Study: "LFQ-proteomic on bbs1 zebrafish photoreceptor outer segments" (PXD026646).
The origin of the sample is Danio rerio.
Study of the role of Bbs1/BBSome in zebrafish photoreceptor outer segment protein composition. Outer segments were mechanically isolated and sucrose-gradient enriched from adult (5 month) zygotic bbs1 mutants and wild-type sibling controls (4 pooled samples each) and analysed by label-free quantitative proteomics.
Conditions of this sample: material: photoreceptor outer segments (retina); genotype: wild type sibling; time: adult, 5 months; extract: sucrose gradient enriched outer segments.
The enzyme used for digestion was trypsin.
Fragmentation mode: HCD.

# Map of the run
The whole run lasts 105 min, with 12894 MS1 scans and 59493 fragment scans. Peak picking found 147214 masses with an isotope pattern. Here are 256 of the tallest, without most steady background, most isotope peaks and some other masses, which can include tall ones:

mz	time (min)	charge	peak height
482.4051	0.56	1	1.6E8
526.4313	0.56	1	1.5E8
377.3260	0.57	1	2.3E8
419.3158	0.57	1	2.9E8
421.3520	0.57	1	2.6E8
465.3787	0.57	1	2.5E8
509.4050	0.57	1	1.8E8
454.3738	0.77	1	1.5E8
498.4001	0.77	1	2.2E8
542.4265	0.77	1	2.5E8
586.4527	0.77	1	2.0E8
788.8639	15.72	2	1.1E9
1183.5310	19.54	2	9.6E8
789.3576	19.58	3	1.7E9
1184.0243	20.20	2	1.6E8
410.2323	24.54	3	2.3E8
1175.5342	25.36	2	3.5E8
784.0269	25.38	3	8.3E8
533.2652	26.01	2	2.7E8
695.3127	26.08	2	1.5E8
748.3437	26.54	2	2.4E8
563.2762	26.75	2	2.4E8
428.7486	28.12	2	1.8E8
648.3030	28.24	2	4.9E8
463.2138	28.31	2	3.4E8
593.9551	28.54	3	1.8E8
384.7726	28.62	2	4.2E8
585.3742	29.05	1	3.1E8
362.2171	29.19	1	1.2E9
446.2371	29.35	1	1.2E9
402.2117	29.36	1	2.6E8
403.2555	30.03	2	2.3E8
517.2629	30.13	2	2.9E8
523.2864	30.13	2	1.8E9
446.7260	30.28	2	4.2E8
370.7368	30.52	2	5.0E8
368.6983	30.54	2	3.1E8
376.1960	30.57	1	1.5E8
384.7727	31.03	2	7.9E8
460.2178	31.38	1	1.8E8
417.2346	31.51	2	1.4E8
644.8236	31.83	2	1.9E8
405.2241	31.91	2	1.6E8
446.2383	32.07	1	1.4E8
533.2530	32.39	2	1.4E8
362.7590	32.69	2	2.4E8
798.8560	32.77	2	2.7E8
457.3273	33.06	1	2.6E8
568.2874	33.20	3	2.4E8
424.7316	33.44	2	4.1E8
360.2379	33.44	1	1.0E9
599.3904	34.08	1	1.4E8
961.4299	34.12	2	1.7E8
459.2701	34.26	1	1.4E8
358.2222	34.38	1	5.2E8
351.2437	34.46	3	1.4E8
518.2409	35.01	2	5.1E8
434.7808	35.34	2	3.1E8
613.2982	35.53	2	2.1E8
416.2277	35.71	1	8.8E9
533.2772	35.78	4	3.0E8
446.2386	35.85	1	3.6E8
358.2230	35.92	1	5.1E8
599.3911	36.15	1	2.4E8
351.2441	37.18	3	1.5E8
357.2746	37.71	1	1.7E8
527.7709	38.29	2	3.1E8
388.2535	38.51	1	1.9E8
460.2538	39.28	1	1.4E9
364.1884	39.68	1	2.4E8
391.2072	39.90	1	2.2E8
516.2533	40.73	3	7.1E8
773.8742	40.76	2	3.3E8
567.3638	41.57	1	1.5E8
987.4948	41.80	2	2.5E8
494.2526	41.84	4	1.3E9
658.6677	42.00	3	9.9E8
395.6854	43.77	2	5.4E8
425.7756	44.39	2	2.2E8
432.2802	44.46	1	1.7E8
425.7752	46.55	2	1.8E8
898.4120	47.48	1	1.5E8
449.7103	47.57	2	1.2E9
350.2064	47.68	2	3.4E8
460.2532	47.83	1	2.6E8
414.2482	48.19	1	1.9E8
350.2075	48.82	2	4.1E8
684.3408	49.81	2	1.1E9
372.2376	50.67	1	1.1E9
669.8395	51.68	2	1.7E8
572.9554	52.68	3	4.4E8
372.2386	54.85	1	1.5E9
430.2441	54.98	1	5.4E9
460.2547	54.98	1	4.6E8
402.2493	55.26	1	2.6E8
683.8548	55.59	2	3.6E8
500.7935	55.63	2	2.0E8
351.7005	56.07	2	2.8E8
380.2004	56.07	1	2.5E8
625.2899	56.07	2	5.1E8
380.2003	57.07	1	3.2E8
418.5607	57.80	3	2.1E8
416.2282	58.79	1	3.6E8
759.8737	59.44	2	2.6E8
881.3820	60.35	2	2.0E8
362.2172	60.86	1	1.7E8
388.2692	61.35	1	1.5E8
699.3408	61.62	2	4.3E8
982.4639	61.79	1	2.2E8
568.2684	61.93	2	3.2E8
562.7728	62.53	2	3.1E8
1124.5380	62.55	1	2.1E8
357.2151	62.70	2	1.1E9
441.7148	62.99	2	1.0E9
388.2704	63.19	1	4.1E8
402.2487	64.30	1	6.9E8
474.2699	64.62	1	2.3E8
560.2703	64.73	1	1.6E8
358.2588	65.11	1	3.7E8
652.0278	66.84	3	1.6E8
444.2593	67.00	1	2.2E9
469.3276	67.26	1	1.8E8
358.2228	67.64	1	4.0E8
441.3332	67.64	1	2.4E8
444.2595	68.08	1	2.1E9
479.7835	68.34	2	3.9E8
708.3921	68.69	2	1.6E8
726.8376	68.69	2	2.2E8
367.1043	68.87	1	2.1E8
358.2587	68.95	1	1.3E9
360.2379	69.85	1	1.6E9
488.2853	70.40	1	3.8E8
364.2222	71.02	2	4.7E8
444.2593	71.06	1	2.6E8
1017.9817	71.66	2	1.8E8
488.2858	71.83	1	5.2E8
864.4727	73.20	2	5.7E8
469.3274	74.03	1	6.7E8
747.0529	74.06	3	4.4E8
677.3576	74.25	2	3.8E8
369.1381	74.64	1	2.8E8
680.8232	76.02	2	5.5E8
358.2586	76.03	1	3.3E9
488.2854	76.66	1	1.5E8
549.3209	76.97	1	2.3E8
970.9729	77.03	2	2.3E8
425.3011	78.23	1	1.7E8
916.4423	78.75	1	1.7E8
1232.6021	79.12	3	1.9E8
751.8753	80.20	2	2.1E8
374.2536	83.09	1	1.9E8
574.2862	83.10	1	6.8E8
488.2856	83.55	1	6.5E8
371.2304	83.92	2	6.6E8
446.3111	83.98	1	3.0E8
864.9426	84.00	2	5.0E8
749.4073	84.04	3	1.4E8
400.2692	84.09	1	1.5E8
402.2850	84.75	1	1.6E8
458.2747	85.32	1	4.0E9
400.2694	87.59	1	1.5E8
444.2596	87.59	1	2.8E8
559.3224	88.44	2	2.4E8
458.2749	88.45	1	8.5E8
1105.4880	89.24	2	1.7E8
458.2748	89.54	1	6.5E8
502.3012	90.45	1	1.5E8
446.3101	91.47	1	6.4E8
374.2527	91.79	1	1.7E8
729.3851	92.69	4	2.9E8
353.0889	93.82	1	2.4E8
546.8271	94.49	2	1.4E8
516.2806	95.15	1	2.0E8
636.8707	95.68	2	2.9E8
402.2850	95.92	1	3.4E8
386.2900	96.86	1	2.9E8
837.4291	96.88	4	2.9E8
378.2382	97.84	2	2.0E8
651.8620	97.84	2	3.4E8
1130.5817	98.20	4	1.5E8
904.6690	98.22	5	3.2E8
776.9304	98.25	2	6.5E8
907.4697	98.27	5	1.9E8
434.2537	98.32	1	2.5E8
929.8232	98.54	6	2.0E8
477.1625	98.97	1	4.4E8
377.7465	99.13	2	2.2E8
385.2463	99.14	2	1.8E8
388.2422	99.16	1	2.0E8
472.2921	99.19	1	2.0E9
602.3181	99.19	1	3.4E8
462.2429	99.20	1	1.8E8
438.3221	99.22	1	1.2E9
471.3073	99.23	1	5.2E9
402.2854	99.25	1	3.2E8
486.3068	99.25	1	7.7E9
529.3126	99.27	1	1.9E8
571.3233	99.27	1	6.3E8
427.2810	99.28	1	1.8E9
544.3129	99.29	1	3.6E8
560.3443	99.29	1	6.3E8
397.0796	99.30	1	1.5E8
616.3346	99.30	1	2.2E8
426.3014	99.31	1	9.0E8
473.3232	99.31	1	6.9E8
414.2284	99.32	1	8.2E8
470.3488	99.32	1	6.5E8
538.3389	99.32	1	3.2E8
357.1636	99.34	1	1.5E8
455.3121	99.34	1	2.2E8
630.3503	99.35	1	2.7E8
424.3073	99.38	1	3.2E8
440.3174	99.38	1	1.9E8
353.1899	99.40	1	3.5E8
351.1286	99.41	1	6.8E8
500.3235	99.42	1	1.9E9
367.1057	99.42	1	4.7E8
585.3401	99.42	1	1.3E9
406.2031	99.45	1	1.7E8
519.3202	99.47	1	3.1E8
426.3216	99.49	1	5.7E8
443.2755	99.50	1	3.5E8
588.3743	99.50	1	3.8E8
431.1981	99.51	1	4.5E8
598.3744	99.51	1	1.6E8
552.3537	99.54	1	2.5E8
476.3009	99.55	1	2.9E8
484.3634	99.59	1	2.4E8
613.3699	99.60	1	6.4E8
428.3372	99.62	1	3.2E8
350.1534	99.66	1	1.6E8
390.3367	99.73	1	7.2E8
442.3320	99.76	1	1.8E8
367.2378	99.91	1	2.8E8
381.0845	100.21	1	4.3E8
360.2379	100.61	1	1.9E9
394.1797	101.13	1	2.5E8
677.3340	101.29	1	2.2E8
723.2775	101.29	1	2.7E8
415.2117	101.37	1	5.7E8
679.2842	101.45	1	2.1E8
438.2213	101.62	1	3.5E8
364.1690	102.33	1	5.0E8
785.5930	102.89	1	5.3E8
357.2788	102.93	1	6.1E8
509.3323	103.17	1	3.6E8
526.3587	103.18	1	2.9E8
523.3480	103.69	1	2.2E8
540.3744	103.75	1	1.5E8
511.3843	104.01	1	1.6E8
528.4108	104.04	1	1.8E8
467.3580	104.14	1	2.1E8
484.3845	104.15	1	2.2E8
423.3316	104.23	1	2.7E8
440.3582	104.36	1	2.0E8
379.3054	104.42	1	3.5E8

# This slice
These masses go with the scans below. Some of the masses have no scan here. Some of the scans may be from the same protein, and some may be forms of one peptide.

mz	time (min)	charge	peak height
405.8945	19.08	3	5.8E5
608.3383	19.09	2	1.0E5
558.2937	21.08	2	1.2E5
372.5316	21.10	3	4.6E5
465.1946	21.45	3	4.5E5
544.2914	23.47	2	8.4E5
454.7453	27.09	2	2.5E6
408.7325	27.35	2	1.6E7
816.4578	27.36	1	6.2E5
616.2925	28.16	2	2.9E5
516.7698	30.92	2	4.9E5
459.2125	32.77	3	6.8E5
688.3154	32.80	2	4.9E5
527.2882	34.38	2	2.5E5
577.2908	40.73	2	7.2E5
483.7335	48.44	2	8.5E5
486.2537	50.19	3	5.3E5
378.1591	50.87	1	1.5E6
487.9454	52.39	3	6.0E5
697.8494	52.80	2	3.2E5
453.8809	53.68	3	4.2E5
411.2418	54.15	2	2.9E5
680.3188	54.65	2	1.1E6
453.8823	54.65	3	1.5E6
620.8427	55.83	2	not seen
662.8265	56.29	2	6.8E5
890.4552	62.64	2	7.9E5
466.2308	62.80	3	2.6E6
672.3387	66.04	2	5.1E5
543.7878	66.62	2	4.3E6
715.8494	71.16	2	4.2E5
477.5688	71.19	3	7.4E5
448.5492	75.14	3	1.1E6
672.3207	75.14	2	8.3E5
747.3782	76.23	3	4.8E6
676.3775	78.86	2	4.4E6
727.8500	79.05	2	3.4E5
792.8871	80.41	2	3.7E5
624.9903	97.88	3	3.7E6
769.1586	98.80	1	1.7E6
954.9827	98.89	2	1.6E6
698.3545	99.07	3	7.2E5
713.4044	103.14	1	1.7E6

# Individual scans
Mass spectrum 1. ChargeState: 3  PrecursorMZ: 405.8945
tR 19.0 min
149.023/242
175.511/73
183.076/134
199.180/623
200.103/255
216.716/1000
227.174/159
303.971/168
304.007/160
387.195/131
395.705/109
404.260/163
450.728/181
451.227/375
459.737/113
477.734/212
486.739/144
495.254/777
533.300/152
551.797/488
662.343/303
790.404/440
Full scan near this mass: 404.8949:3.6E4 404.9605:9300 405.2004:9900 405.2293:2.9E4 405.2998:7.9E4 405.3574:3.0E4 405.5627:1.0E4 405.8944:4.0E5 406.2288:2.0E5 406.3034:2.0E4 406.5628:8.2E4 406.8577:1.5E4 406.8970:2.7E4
Fragment ions: 199.180 a2, 200.103 internal-AQ, 227.174 b2, 387.195 y6-NH3++, 395.705 y6++, 404.260 y3, 450.728 y7-H2O++, 451.227 y7-NH3++, 459.737 y7++, 486.739 y8-NH3++, 495.254 y8++, 533.300 y4, 551.797 y9++, 662.343 y5, 790.404 y6
Leading candidate: LLAQQEETRK
How sure: 99%

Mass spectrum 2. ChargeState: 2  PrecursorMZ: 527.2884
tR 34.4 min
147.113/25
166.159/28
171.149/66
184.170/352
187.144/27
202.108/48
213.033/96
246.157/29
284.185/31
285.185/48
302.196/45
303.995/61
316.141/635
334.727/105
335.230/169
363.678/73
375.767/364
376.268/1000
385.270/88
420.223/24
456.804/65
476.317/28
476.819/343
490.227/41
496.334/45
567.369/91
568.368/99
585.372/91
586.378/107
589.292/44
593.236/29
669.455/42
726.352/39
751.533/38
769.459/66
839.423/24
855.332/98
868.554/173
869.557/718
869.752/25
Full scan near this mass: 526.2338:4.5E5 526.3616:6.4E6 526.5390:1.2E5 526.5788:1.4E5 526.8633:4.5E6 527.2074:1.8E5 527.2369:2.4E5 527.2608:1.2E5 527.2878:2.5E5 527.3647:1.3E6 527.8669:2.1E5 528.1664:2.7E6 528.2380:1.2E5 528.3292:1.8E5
Fragment ions: 187.144 a2, 246.157 y2, 363.678 y6++, 420.223 y7++, 490.227 y4, 589.292 y5, 726.352 y6, 839.423 y7
Leading candidate: LTLHVDEAR
How sure: 90%

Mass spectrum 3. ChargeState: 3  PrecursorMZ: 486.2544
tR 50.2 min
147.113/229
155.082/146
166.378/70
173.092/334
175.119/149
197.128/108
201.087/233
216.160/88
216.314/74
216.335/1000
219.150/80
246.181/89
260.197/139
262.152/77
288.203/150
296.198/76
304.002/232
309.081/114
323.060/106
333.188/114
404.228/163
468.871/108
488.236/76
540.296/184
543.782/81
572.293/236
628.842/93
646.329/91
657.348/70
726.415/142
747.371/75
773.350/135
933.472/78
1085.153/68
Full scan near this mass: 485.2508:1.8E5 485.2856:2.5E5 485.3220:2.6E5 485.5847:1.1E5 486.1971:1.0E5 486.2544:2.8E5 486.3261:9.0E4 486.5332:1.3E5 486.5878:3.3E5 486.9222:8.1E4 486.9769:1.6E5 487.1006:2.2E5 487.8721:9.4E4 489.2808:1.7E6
Fragment ions: 147.113 y1, 173.092 a2, 201.087 b2, 260.197 y2, 540.296 y10-CH4SO++, 543.782 y9++, 572.293 y10++, 628.842 y11++, 726.415 y6
Leading candidate: AEIGM(+15.99)NVHLDTLK
How sure: 99%

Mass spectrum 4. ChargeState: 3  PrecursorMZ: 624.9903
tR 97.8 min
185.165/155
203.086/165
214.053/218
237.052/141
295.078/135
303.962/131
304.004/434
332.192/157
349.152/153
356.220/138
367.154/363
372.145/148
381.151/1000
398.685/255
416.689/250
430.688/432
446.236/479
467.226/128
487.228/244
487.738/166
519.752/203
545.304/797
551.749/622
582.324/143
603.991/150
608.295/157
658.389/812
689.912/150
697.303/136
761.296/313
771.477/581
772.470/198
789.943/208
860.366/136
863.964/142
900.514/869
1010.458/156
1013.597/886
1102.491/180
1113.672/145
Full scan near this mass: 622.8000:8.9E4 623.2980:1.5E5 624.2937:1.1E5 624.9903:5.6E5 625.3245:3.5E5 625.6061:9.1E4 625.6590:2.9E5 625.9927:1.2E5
Fragment ions: 295.078 b2, 332.192 y3, 356.220 internal-LEI, 372.145 b6-H2O++, 381.151 b6++, 430.688 b7++, 446.236 y4, 467.226 internal-DLTH, 487.228 b8++, 545.304 y5, 551.749 b9++, 608.295 b10++, 658.389 y6, 761.296 b6, 771.477 y7, 789.943 y14++, 860.366 b7, 900.514 y8, 1013.597 y9, 1102.491 b9
Leading candidate: M(+15.99)M(+15.99)DLTHVLEIIVNGQK
How sure: 99%

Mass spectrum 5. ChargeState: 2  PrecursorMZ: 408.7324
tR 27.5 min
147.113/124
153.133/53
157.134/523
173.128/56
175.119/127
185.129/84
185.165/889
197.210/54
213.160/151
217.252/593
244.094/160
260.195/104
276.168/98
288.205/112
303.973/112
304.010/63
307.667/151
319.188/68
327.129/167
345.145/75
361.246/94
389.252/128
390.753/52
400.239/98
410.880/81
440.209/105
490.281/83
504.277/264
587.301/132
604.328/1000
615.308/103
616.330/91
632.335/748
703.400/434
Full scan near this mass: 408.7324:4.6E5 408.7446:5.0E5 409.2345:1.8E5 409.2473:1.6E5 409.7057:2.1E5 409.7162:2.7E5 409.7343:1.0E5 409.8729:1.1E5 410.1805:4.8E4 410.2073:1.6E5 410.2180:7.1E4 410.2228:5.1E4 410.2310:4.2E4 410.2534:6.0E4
Fragment ions: 157.134 a2, 175.119 y1, 185.129 b2, 276.168 y2, 307.667 y5-H2O++, 389.252 y3, 504.277 y4, 615.308 y5-NH3, 632.335 y5
Leading candidate: AIQDITR
How sure: 85%

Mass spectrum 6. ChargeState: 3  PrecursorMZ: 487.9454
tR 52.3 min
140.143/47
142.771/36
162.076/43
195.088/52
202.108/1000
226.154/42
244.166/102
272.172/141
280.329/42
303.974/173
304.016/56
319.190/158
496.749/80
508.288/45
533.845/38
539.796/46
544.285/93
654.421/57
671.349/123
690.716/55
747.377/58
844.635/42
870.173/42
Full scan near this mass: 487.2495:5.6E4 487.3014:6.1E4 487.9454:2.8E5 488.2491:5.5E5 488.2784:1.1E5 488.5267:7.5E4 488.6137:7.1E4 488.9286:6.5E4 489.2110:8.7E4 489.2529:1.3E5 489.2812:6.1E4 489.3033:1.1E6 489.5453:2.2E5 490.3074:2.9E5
Fragment ions: 195.088 b2, 226.154 y2-H2O, 244.166 y2, 496.749 b9++, 508.288 b5, 544.285 b10-H2O++, 654.421 y6, 671.349 b6
Leading candidate: HGSIIYHPSILPK
How sure: 99%

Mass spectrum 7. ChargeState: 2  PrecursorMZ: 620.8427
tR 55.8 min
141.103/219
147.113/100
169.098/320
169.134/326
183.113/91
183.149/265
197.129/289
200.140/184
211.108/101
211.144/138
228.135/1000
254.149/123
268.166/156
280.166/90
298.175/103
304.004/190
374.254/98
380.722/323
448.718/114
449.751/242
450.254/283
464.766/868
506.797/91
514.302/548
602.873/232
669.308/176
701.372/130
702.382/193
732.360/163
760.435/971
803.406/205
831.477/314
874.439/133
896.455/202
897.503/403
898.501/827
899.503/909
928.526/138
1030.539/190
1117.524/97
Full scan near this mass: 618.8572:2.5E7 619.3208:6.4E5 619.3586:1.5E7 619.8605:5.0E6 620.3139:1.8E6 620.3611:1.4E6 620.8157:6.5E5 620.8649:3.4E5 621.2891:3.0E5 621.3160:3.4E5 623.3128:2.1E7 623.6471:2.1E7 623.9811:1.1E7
Fragment ions: nothing assigned
Leading candidate: no confident match

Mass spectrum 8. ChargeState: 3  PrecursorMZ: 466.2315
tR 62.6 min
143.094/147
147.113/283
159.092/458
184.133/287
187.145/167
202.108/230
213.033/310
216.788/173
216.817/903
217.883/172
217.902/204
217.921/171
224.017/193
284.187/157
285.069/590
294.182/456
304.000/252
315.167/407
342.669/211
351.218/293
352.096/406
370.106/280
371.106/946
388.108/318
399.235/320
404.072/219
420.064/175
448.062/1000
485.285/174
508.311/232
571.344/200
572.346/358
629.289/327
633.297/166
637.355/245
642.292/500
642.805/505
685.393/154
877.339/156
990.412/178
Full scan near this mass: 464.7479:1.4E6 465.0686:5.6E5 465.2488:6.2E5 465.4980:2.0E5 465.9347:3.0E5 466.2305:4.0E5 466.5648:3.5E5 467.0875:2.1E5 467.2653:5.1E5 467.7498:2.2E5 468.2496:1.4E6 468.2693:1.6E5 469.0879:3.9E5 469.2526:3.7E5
Fragment ions: 147.113 y1, 294.182 y2, 508.311 y4, 629.289 b5, 633.297 y10-H2O++, 637.355 y5, 642.292 y10++, 990.412 b8
Leading candidate: IDRDEMETIFK
How sure: 99%

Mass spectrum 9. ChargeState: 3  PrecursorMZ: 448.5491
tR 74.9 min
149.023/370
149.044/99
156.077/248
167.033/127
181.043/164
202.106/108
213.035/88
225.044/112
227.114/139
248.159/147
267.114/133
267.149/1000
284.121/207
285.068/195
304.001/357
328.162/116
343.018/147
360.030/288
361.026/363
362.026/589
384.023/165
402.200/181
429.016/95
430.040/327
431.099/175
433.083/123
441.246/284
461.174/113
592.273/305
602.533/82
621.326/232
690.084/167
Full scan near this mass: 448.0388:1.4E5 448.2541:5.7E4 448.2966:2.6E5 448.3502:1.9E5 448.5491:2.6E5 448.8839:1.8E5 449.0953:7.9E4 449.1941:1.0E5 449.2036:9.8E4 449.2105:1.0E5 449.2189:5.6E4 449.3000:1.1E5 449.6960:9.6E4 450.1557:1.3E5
Fragment ions: 248.159 y2, 267.114 b2, 461.174 b4-H2O, 592.273 b5, 621.326 y5
Leading candidate: EHPDIMEMLTK
How sure: 90%

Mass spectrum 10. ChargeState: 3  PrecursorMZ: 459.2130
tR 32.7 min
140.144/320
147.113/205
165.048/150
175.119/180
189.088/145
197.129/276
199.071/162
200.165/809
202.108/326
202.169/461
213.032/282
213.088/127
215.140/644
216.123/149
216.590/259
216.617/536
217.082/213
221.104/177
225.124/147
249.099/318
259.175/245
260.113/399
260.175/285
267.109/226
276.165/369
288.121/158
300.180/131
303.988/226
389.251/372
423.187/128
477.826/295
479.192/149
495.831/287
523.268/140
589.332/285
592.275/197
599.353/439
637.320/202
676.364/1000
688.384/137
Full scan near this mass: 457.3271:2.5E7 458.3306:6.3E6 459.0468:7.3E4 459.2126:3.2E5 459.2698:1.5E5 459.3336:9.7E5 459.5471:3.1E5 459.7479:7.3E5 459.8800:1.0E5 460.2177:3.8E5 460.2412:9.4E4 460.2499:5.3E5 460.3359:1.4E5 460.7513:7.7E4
Fragment ions: 147.113 y1, 249.099 b2-H2O, 267.109 b2, 479.192 b4, 592.275 b5, 637.320 y5
Leading candidate: EHPDIM(+15.99)EM(+15.99)LTK
How sure: 90%

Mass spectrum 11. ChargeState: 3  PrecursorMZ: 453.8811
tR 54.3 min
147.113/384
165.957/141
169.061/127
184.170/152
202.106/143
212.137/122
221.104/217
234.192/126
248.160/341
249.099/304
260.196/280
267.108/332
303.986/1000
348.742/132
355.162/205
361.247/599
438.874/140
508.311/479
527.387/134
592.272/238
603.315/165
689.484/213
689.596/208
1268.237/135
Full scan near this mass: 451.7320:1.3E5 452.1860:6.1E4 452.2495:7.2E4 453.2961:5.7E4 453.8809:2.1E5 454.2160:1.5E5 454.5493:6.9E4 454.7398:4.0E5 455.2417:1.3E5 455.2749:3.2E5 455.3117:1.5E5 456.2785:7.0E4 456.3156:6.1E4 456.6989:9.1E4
Against scan 10, the neutral mass is about 16.00 Da lighter. Recurring here: scan 10's b2, b5 and y1.
Fragment ions: 147.113 y1, 248.160 y2, 249.099 b2-H2O, 267.108 b2, 361.247 y3, 592.272 b5, 603.315 y5-H2O
Leading candidate: EHPDIM(+15.99)EMLTK
How sure: 95%

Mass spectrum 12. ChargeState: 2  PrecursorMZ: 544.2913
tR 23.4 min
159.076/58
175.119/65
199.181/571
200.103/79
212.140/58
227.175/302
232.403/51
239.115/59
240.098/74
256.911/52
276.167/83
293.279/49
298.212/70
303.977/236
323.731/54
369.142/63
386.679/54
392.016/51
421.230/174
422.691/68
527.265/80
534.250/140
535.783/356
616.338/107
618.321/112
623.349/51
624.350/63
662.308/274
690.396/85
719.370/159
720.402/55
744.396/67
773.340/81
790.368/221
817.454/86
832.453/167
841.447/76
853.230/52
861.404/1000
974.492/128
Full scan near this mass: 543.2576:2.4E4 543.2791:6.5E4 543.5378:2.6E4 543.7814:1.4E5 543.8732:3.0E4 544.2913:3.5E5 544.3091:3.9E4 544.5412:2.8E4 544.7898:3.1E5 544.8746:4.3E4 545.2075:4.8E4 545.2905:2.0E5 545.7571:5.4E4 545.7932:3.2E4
Against scan 1, the neutral mass is about 128.09 Da lighter. The peaks in common include scan 1's b2. Moved by the same mass: that scan's y3 to 276.167 (y2 here), y5 to 534.250 (y4 here), y6 to 662.308 (y5 here).
Fragment ions: 175.119 y1, 199.181 a2, 200.103 internal-AQ, 227.175 b2, 276.167 y2, 298.212 b3, 386.679 y6-H2O++, 422.691 y7-NH3++, 534.250 y4, 662.308 y5, 773.340 y6-NH3, 790.368 y6, 861.404 y7, 974.492 y8
Leading candidate: LLAQQEETR
How sure: 99%

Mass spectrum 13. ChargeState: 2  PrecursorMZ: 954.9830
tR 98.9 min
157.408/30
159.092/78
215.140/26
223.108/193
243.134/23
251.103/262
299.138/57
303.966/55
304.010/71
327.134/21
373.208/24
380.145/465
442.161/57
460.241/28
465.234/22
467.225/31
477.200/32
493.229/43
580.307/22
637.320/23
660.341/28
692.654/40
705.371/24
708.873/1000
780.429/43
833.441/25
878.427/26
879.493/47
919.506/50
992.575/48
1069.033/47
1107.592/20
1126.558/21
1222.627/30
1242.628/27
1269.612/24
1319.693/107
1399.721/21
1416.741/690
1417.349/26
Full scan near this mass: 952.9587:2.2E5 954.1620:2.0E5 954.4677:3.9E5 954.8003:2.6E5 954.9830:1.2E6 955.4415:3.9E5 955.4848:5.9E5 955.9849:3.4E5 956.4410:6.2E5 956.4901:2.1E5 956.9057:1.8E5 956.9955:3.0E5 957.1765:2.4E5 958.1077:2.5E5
Fragment ions: 215.140 internal-EI-CO, 223.108 a2, 243.134 internal-EI, 251.103 b2, 380.145 b3, 465.234 a4, 467.225 y3, 493.229 b4, 580.307 y4, 637.320 internal-PPDDIV, 660.341 y11++, 708.873 y12++, 780.429 y6, 879.493 y7, 992.575 y8, 1107.592 y9, 1222.627 y10, 1319.693 y11, 1399.721 y12-NH3, 1416.741 y12
Leading candidate: SYEIPPDDIVSLIYER
How sure: 99%

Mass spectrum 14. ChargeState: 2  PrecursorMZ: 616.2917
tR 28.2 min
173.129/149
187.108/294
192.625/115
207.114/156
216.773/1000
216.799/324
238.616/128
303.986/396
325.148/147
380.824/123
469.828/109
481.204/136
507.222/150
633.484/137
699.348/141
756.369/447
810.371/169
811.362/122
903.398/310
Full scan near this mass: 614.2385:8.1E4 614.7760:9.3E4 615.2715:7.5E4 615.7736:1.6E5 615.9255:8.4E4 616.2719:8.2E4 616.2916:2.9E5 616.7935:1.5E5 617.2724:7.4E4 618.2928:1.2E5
Fragment ions: 173.129 a2, 507.222 y8-H2O++, 699.348 y5, 756.369 y6, 903.398 y7
Leading candidate: VTQM(+15.99)GPYTYR
How sure: 90%

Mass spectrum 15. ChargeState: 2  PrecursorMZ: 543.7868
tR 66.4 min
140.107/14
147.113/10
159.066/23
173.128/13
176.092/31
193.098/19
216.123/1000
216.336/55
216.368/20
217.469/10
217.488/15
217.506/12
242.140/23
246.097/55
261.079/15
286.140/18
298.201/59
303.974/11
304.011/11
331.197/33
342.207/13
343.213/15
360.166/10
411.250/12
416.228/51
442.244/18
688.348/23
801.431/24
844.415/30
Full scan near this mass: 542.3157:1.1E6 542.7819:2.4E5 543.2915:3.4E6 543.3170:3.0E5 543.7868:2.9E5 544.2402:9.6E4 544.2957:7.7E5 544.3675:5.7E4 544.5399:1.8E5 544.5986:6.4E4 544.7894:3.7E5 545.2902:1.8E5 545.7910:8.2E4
Fragment ions: 147.113 y1, 286.140 b3, 331.197 y3, 688.348 y6, 801.431 y7
Leading candidate: DGLLELDPSK
How sure: 90%

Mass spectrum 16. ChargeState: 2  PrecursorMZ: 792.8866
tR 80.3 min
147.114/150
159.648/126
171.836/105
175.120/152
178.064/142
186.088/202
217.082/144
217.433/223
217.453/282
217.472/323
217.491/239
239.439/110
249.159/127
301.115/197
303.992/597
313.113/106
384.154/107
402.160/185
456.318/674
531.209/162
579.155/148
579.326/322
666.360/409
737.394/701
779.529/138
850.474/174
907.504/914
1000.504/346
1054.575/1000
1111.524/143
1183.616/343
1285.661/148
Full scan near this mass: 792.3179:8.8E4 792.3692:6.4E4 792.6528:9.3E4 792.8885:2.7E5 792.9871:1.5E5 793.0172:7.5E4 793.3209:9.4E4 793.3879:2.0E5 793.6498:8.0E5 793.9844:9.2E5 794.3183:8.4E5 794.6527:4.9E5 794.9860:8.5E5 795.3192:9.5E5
Fragment ions: 175.120 y1, 186.088 b2, 217.082 internal-DT, 301.115 b3, 384.154 b4-H2O, 402.160 b4, 531.209 b5, 579.326 y5, 666.360 y6, 737.394 y7, 850.474 y8, 907.504 y9, 1054.575 y10, 1183.616 y11
Leading candidate: ANDTEFGLASGVFTR
How sure: 99%

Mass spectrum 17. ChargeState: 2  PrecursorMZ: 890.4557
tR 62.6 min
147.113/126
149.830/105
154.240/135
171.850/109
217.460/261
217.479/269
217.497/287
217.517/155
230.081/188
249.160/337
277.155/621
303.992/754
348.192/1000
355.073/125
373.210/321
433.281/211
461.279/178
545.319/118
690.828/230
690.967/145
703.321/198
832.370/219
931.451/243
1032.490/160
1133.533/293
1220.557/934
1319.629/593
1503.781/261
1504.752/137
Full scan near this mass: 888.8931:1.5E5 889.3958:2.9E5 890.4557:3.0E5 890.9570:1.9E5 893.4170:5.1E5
Fragment ions: 147.113 y1, 249.160 a2, 277.155 b2, 348.192 b3, 373.210 y3, 433.281 a4, 461.279 b4, 703.321 y6, 832.370 y7, 931.451 y8, 1032.490 y9, 1133.533 y10, 1220.557 y11, 1319.629 y12, 1503.781 y14, 1504.752 b14
Leading candidate: YIAIVSTTVETNDPEK
How sure: 99%

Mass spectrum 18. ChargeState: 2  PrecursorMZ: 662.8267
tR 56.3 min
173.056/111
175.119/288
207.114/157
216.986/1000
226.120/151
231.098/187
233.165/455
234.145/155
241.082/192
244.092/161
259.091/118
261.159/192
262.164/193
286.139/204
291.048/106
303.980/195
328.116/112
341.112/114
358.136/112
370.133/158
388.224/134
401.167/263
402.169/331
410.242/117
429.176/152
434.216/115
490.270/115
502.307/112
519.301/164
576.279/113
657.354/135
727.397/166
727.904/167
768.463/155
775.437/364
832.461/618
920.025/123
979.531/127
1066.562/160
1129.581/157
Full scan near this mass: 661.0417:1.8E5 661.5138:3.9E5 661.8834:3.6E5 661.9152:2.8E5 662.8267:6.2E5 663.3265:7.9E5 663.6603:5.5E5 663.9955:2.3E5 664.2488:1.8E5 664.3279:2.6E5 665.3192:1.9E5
Fragment ions: 231.098 a2, 234.145 y2, 241.082 b2-H2O, 259.091 b2, 328.116 b3-H2O, 388.224 y7++, 490.270 y9++, 768.463 y8-CH4SO, 775.437 y7, 832.461 y8, 979.531 y9, 1066.562 y10
Leading candidate: EESFGPVM(+15.99)VVSK
How sure: 90%

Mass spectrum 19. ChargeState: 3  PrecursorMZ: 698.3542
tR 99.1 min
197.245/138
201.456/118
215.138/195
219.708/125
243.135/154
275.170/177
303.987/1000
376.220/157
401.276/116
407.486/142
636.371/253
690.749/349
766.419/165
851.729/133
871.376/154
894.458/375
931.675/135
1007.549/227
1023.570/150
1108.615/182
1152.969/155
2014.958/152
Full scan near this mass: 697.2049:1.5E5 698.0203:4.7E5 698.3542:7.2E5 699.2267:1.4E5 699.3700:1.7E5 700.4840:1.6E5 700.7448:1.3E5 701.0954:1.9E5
Fragment ions: 275.170 y3, 376.220 y4, 636.371 y6, 871.376 b8, 894.458 y8, 1007.549 y9
Leading candidate: IDVNNEGELTLEEFITGAK with an M+1 precursor
How sure: 90%

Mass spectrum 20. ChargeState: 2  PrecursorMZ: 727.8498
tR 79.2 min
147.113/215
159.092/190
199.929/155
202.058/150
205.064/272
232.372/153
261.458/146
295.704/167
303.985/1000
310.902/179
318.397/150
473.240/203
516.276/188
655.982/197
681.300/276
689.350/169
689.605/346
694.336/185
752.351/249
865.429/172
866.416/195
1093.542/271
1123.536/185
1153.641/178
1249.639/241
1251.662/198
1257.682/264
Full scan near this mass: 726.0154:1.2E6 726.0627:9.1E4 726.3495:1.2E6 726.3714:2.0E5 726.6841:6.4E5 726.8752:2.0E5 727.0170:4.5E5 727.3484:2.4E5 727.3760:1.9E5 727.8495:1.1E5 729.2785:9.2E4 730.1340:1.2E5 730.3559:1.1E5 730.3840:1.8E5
Fragment ions: 147.113 y1, 205.064 b2, 752.351 y6, 865.429 y7, 1093.542 y9, 1249.639 y11
Leading candidate: GM(+15.99)GVDLLAFEEEK with an M+1 precursor
How sure: 99%

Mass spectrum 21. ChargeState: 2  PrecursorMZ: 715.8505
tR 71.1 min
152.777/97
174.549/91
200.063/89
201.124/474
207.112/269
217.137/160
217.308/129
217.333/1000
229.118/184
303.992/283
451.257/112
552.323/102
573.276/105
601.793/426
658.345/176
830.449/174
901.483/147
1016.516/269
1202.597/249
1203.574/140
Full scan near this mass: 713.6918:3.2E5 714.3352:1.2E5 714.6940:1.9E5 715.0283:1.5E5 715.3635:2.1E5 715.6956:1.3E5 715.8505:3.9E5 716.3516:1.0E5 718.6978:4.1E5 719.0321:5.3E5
Fragment ions: 201.124 a2, 229.118 b2, 451.257 y7++, 573.276 y9++, 601.793 y10++, 658.345 y11++, 830.449 y6, 901.483 y7, 1016.516 y8, 1202.597 y10
Leading candidate: DLGEDALHEYLR
How sure: 99%

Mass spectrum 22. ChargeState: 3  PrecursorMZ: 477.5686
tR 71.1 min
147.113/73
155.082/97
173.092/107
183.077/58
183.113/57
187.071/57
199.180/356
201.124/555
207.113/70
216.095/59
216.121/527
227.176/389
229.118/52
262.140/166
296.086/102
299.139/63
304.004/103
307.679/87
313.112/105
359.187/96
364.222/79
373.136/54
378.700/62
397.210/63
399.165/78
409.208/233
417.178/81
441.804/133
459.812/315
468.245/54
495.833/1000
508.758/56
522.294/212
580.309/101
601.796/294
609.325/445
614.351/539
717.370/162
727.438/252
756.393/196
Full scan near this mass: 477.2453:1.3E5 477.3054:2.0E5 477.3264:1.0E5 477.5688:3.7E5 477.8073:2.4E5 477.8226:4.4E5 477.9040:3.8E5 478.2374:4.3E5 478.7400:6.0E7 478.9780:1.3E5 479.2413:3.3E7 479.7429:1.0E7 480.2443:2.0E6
Fragment ions: 201.124 a2, 229.118 b2, 359.187 y5++, 508.758 y8++, 580.309 y4, 601.796 y10++, 717.370 y5
Leading candidate: DLGEDALHEYLR
How sure: 90%

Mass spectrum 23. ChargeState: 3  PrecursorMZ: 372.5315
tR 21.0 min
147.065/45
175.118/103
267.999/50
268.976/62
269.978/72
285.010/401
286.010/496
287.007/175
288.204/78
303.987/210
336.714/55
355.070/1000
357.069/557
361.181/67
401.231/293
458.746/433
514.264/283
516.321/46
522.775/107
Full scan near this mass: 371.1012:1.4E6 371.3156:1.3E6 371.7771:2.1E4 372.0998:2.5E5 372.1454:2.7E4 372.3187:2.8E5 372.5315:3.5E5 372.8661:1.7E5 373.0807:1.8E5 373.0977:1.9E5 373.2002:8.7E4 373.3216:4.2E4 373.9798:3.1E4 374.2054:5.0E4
Fragment ions: 175.118 y1, 288.204 y2, 336.714 y5++, 401.231 y6++, 458.746 y7++, 514.264 y8-NH3++, 516.321 y4, 522.775 y8++
Leading candidate: AQDEREVLR
How sure: 99%

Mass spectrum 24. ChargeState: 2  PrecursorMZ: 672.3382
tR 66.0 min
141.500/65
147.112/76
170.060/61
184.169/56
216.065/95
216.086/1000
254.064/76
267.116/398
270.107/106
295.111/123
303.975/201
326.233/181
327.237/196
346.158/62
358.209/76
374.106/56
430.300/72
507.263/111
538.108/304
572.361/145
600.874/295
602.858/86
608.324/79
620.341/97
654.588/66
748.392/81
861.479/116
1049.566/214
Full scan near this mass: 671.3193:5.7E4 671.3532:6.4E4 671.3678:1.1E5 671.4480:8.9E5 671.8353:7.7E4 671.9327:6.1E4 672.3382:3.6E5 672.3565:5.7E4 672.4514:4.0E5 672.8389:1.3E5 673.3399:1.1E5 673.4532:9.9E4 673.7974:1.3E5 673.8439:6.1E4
Fragment ions: 147.112 y1, 267.116 a2, 295.111 b2, 358.209 y3-H2O, 507.263 y4, 620.341 y5, 748.392 y6, 861.479 y7, 1049.566 y9
Leading candidate: MYSTLQLMQTK
How sure: 99%

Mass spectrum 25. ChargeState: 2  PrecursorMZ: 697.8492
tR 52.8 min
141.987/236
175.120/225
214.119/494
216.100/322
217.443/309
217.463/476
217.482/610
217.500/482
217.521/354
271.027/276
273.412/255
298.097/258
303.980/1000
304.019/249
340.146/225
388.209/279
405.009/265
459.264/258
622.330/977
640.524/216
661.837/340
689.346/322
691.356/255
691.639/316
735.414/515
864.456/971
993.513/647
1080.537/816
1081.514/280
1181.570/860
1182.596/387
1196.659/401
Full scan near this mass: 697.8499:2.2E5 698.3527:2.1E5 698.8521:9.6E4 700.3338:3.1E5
Fragment ions: 175.120 y1, 214.119 b2, 216.100 internal-NT, 459.264 y4, 622.330 y5, 689.346 precursor-NH3++, 735.414 y6, 864.456 y7, 993.513 y8, 1080.537 y9, 1181.570 y10
Leading candidate: VNTSEEIYNAVR
How sure: 99%

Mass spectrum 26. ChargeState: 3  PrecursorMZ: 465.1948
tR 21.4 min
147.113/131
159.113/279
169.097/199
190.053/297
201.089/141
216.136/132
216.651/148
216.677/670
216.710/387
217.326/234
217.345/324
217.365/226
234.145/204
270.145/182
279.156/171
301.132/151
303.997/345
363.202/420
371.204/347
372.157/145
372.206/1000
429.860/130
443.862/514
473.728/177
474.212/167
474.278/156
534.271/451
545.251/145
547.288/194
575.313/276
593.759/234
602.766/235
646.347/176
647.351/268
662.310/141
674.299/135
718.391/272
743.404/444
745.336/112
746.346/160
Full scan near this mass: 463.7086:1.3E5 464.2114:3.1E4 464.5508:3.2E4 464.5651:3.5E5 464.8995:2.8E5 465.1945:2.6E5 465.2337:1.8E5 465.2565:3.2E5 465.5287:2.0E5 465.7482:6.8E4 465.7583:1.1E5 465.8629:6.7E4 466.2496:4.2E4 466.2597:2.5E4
Fragment ions: 147.113 y1, 190.053 b1, 443.862 precursor-CH4SO+++, 473.728 y7++, 547.288 y4, 593.759 y9-H2O++, 602.766 y9++, 662.310 y5
Leading candidate: (+42.01)-M(+15.99)EEHFDERDK
How sure: 90%

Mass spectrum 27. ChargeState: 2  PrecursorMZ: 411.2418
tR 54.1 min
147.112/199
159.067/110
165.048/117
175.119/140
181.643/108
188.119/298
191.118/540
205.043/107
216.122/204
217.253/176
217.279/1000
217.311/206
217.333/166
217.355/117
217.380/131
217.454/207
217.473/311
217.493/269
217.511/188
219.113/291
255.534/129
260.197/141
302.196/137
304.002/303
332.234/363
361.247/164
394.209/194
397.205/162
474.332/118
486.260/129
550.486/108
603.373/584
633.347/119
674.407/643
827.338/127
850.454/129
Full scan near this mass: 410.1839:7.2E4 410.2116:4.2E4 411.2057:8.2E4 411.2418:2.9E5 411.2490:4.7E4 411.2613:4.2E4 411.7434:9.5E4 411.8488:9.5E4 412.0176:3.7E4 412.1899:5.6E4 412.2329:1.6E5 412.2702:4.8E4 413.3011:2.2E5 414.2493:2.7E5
Fragment ions: 147.112 y1, 191.118 a2, 219.113 b2, 260.197 y2, 361.247 y3, 474.332 y4, 603.373 y5, 674.407 y6
Leading candidate: FAELTIK
How sure: 99%

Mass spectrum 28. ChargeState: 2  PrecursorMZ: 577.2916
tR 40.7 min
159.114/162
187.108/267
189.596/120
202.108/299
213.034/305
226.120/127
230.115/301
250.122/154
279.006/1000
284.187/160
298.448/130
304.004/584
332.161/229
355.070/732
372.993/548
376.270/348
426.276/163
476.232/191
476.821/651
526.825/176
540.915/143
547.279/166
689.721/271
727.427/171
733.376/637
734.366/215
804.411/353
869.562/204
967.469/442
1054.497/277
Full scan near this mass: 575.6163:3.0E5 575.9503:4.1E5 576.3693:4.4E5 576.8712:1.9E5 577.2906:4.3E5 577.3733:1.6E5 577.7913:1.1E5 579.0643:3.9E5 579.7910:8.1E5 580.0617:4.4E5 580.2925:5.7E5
Fragment ions: 159.114 a2, 187.108 b2, 332.161 b3-H2O, 476.232 y4, 547.279 y5, 733.376 y7, 804.411 y8, 967.469 y9, 1054.497 y10
Leading candidate: VSYASVADVDK
How sure: 99%

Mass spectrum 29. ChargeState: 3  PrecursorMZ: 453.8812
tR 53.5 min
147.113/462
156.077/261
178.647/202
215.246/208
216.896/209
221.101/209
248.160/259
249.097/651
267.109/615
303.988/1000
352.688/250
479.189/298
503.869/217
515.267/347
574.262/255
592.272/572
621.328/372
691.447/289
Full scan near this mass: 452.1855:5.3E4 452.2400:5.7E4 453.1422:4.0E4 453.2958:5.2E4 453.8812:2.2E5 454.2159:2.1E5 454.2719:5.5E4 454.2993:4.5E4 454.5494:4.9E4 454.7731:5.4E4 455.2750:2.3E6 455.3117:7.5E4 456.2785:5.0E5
Same precursor as scan 11. Shared peaks include that scan's b2, b5, y1 and y2.
Fragment ions: 147.113 y1, 248.160 y2, 249.097 b2-H2O, 267.109 b2, 479.189 b4, 574.262 b5-H2O, 592.272 b5, 621.328 y5
Leading candidate: EHPDIM(+15.99)EMLTK
How sure: 95%

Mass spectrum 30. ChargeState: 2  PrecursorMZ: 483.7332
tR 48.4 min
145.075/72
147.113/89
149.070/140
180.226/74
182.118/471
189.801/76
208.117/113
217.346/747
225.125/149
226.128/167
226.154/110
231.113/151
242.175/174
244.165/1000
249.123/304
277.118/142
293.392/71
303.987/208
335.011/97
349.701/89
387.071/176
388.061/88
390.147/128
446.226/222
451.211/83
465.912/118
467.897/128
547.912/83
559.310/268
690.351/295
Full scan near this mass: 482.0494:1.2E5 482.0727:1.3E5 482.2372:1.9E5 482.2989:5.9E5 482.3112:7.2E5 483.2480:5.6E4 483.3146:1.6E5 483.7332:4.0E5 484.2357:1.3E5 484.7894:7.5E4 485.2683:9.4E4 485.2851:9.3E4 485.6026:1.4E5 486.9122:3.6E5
Fragment ions: 147.113 y1, 226.154 y2-H2O, 244.165 y2, 249.123 a2, 277.118 b2, 390.147 b3-H2O, 446.226 y4, 559.310 y5, 690.351 y6
Leading candidate: EFMISDPK
How sure: 99%

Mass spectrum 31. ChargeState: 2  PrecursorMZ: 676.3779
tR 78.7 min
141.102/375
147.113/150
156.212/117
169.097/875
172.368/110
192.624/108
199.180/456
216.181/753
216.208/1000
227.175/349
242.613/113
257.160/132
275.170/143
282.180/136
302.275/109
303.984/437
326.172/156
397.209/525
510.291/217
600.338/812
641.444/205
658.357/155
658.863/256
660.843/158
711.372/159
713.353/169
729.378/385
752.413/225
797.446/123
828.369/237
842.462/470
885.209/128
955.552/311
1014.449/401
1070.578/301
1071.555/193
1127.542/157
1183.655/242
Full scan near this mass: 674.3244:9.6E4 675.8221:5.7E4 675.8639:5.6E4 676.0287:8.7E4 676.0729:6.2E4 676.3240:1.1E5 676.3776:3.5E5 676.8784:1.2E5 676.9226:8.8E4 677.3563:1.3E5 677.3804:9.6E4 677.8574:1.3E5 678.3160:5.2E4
Fragment ions: 141.102 a2, 147.113 y1, 169.097 b2, 199.180 internal-LL-CO, 227.175 internal-LL, 257.160 y2-H2O, 275.170 y2, 282.180 b3, 326.172 internal-EPV, 397.209 b4, 510.291 b5, 600.338 y5, 711.372 y6-H2O, 729.378 y6, 752.413 b7, 842.462 y7, 955.552 y8, 1070.578 y9, 1183.655 y10
Leading candidate: PALDLLEPVEQK
How sure: 99%

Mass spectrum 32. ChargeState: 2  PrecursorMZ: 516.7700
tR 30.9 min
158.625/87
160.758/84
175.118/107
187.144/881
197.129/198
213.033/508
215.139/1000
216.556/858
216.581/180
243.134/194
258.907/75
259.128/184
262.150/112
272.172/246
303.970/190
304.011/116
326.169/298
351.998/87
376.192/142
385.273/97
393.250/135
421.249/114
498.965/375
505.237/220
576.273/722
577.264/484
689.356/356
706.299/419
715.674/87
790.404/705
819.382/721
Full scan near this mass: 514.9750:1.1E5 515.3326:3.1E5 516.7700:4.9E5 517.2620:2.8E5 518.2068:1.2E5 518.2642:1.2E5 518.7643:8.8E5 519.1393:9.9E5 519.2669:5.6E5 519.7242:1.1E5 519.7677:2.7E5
Fragment ions: 175.118 y1, 215.139 a2, 243.134 b2, 262.150 y2, 326.169 b3-H2O, 376.192 y3, 505.237 y4, 576.273 y5, 689.356 y6, 790.404 y7
Leading candidate: EITLAENSR
How sure: 99%

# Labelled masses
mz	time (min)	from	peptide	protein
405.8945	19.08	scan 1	LLAQQEETRK	cnga1a
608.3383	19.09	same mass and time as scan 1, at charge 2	LLAQQEETRK	cnga1a
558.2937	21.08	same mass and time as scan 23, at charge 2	AQDEREVLR	cnga1a
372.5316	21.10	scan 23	AQDEREVLR	cnga1a
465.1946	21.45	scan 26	(+42.01)-M(+15.99)EEHFDERDK	dclk1a
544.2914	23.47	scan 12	LLAQQEETR	cnga1a
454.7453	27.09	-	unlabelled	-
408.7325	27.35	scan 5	AIQDITR	guca1c
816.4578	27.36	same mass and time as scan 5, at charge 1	AIQDITR	guca1c
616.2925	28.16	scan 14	VTQM(+15.99)GPYTYR	scarb2a
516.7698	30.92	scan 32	EITLAENSR	scarb2a
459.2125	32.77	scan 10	EHPDIM(+15.99)EM(+15.99)LTK	guca1c
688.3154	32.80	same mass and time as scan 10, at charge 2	EHPDIM(+15.99)EM(+15.99)LTK	guca1c
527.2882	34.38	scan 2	LTLHVDEAR	aars1
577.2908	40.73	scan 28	VSYASVADVDK	aldh1l2
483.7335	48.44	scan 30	EFMISDPK	cotl1
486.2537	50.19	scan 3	AEIGM(+15.99)NVHLDTLK	cnga1a
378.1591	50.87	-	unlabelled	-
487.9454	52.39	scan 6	HGSIIYHPSILPK	aldh1l2
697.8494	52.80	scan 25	VNTSEEIYNAVR	Uncharacterized protein isoform X1 (A0AC58GZW3)
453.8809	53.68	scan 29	EHPDIM(+15.99)EMLTK	guca1c
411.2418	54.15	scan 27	FAELTIK	aldh1l2
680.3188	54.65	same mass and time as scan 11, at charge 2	EHPDIM(+15.99)EMLTK	guca1c
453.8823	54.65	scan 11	EHPDIM(+15.99)EMLTK	guca1c
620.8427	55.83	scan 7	unlabelled	-
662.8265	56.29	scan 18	EESFGPVM(+15.99)VVSK	aldh1l2
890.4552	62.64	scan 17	YIAIVSTTVETNDPEK	gdi2
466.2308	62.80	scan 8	IDRDEMETIFK	guca1c
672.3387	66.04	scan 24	MYSTLQLMQTK	cnga1a
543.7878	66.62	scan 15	DGLLELDPSK	cnga1a
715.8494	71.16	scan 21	DLGEDALHEYLR	aldh1l2
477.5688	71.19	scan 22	DLGEDALHEYLR	aldh1l2
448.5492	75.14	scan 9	EHPDIMEMLTK	guca1c
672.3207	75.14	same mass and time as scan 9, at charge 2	EHPDIMEMLTK	guca1c
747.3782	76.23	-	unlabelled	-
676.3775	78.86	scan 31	PALDLLEPVEQK	gdi2
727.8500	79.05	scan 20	GM(+15.99)GVDLLAFEEEK with an M+1 precursor	aars1
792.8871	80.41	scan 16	ANDTEFGLASGVFTR	aldh1l2
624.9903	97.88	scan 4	M(+15.99)M(+15.99)DLTHVLEIIVNGQK	guca1c
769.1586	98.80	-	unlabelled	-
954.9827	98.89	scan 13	SYEIPPDDIVSLIYER	guca1c
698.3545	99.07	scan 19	IDVNNEGELTLEEFITGAK with an M+1 precursor	guca1c
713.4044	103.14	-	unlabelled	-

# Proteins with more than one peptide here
- Scans 1, 3, 12, 15, 23 and 24: 6 peptides of Cyclic nucleotide-gated channel subunit alpha 1a (cnga1a, B8JHY6). These scans cover residues 421-429, 437-449, 580-589, 604-614 and 618-627 of its 697 residues.
- Scans 2 and 20: 2 peptides of Alanine--tRNA ligase (aars1, Q1LVL3). These scans cover residues 458-470 and 614-622 of its 991 residues.
- Scans 4, 5, 8, 9, 10, 11, 13, 19 and 29: 6 peptides of Guanylate cyclase activator 1C (guca1c, Q8UUX9). These scans cover residues 105-184 of its 188 residues.
- Scans 6, 16, 18, 21, 22, 27 and 28: 6 peptides of 10-formyltetrahydrofolate dehydrogenase (aldh1l2, A0A8M1RK21). These scans cover residues 122-134, 474-484, 630-636, 824-835, 848-862 and 904-915 of its 923 residues.
- Scans 14 and 32: 2 peptides of Lysosome membrane protein 2a (scarb2a, Q8JGR8). These scans cover residues 42-50 and 86-95 of its 531 residues.
- Scans 17 and 31: 2 peptides of Rab GDP dissociation inhibitor (gdi2, Q7ZVL9). These scans cover residues 349-364 and 368-379 of its 448 residues.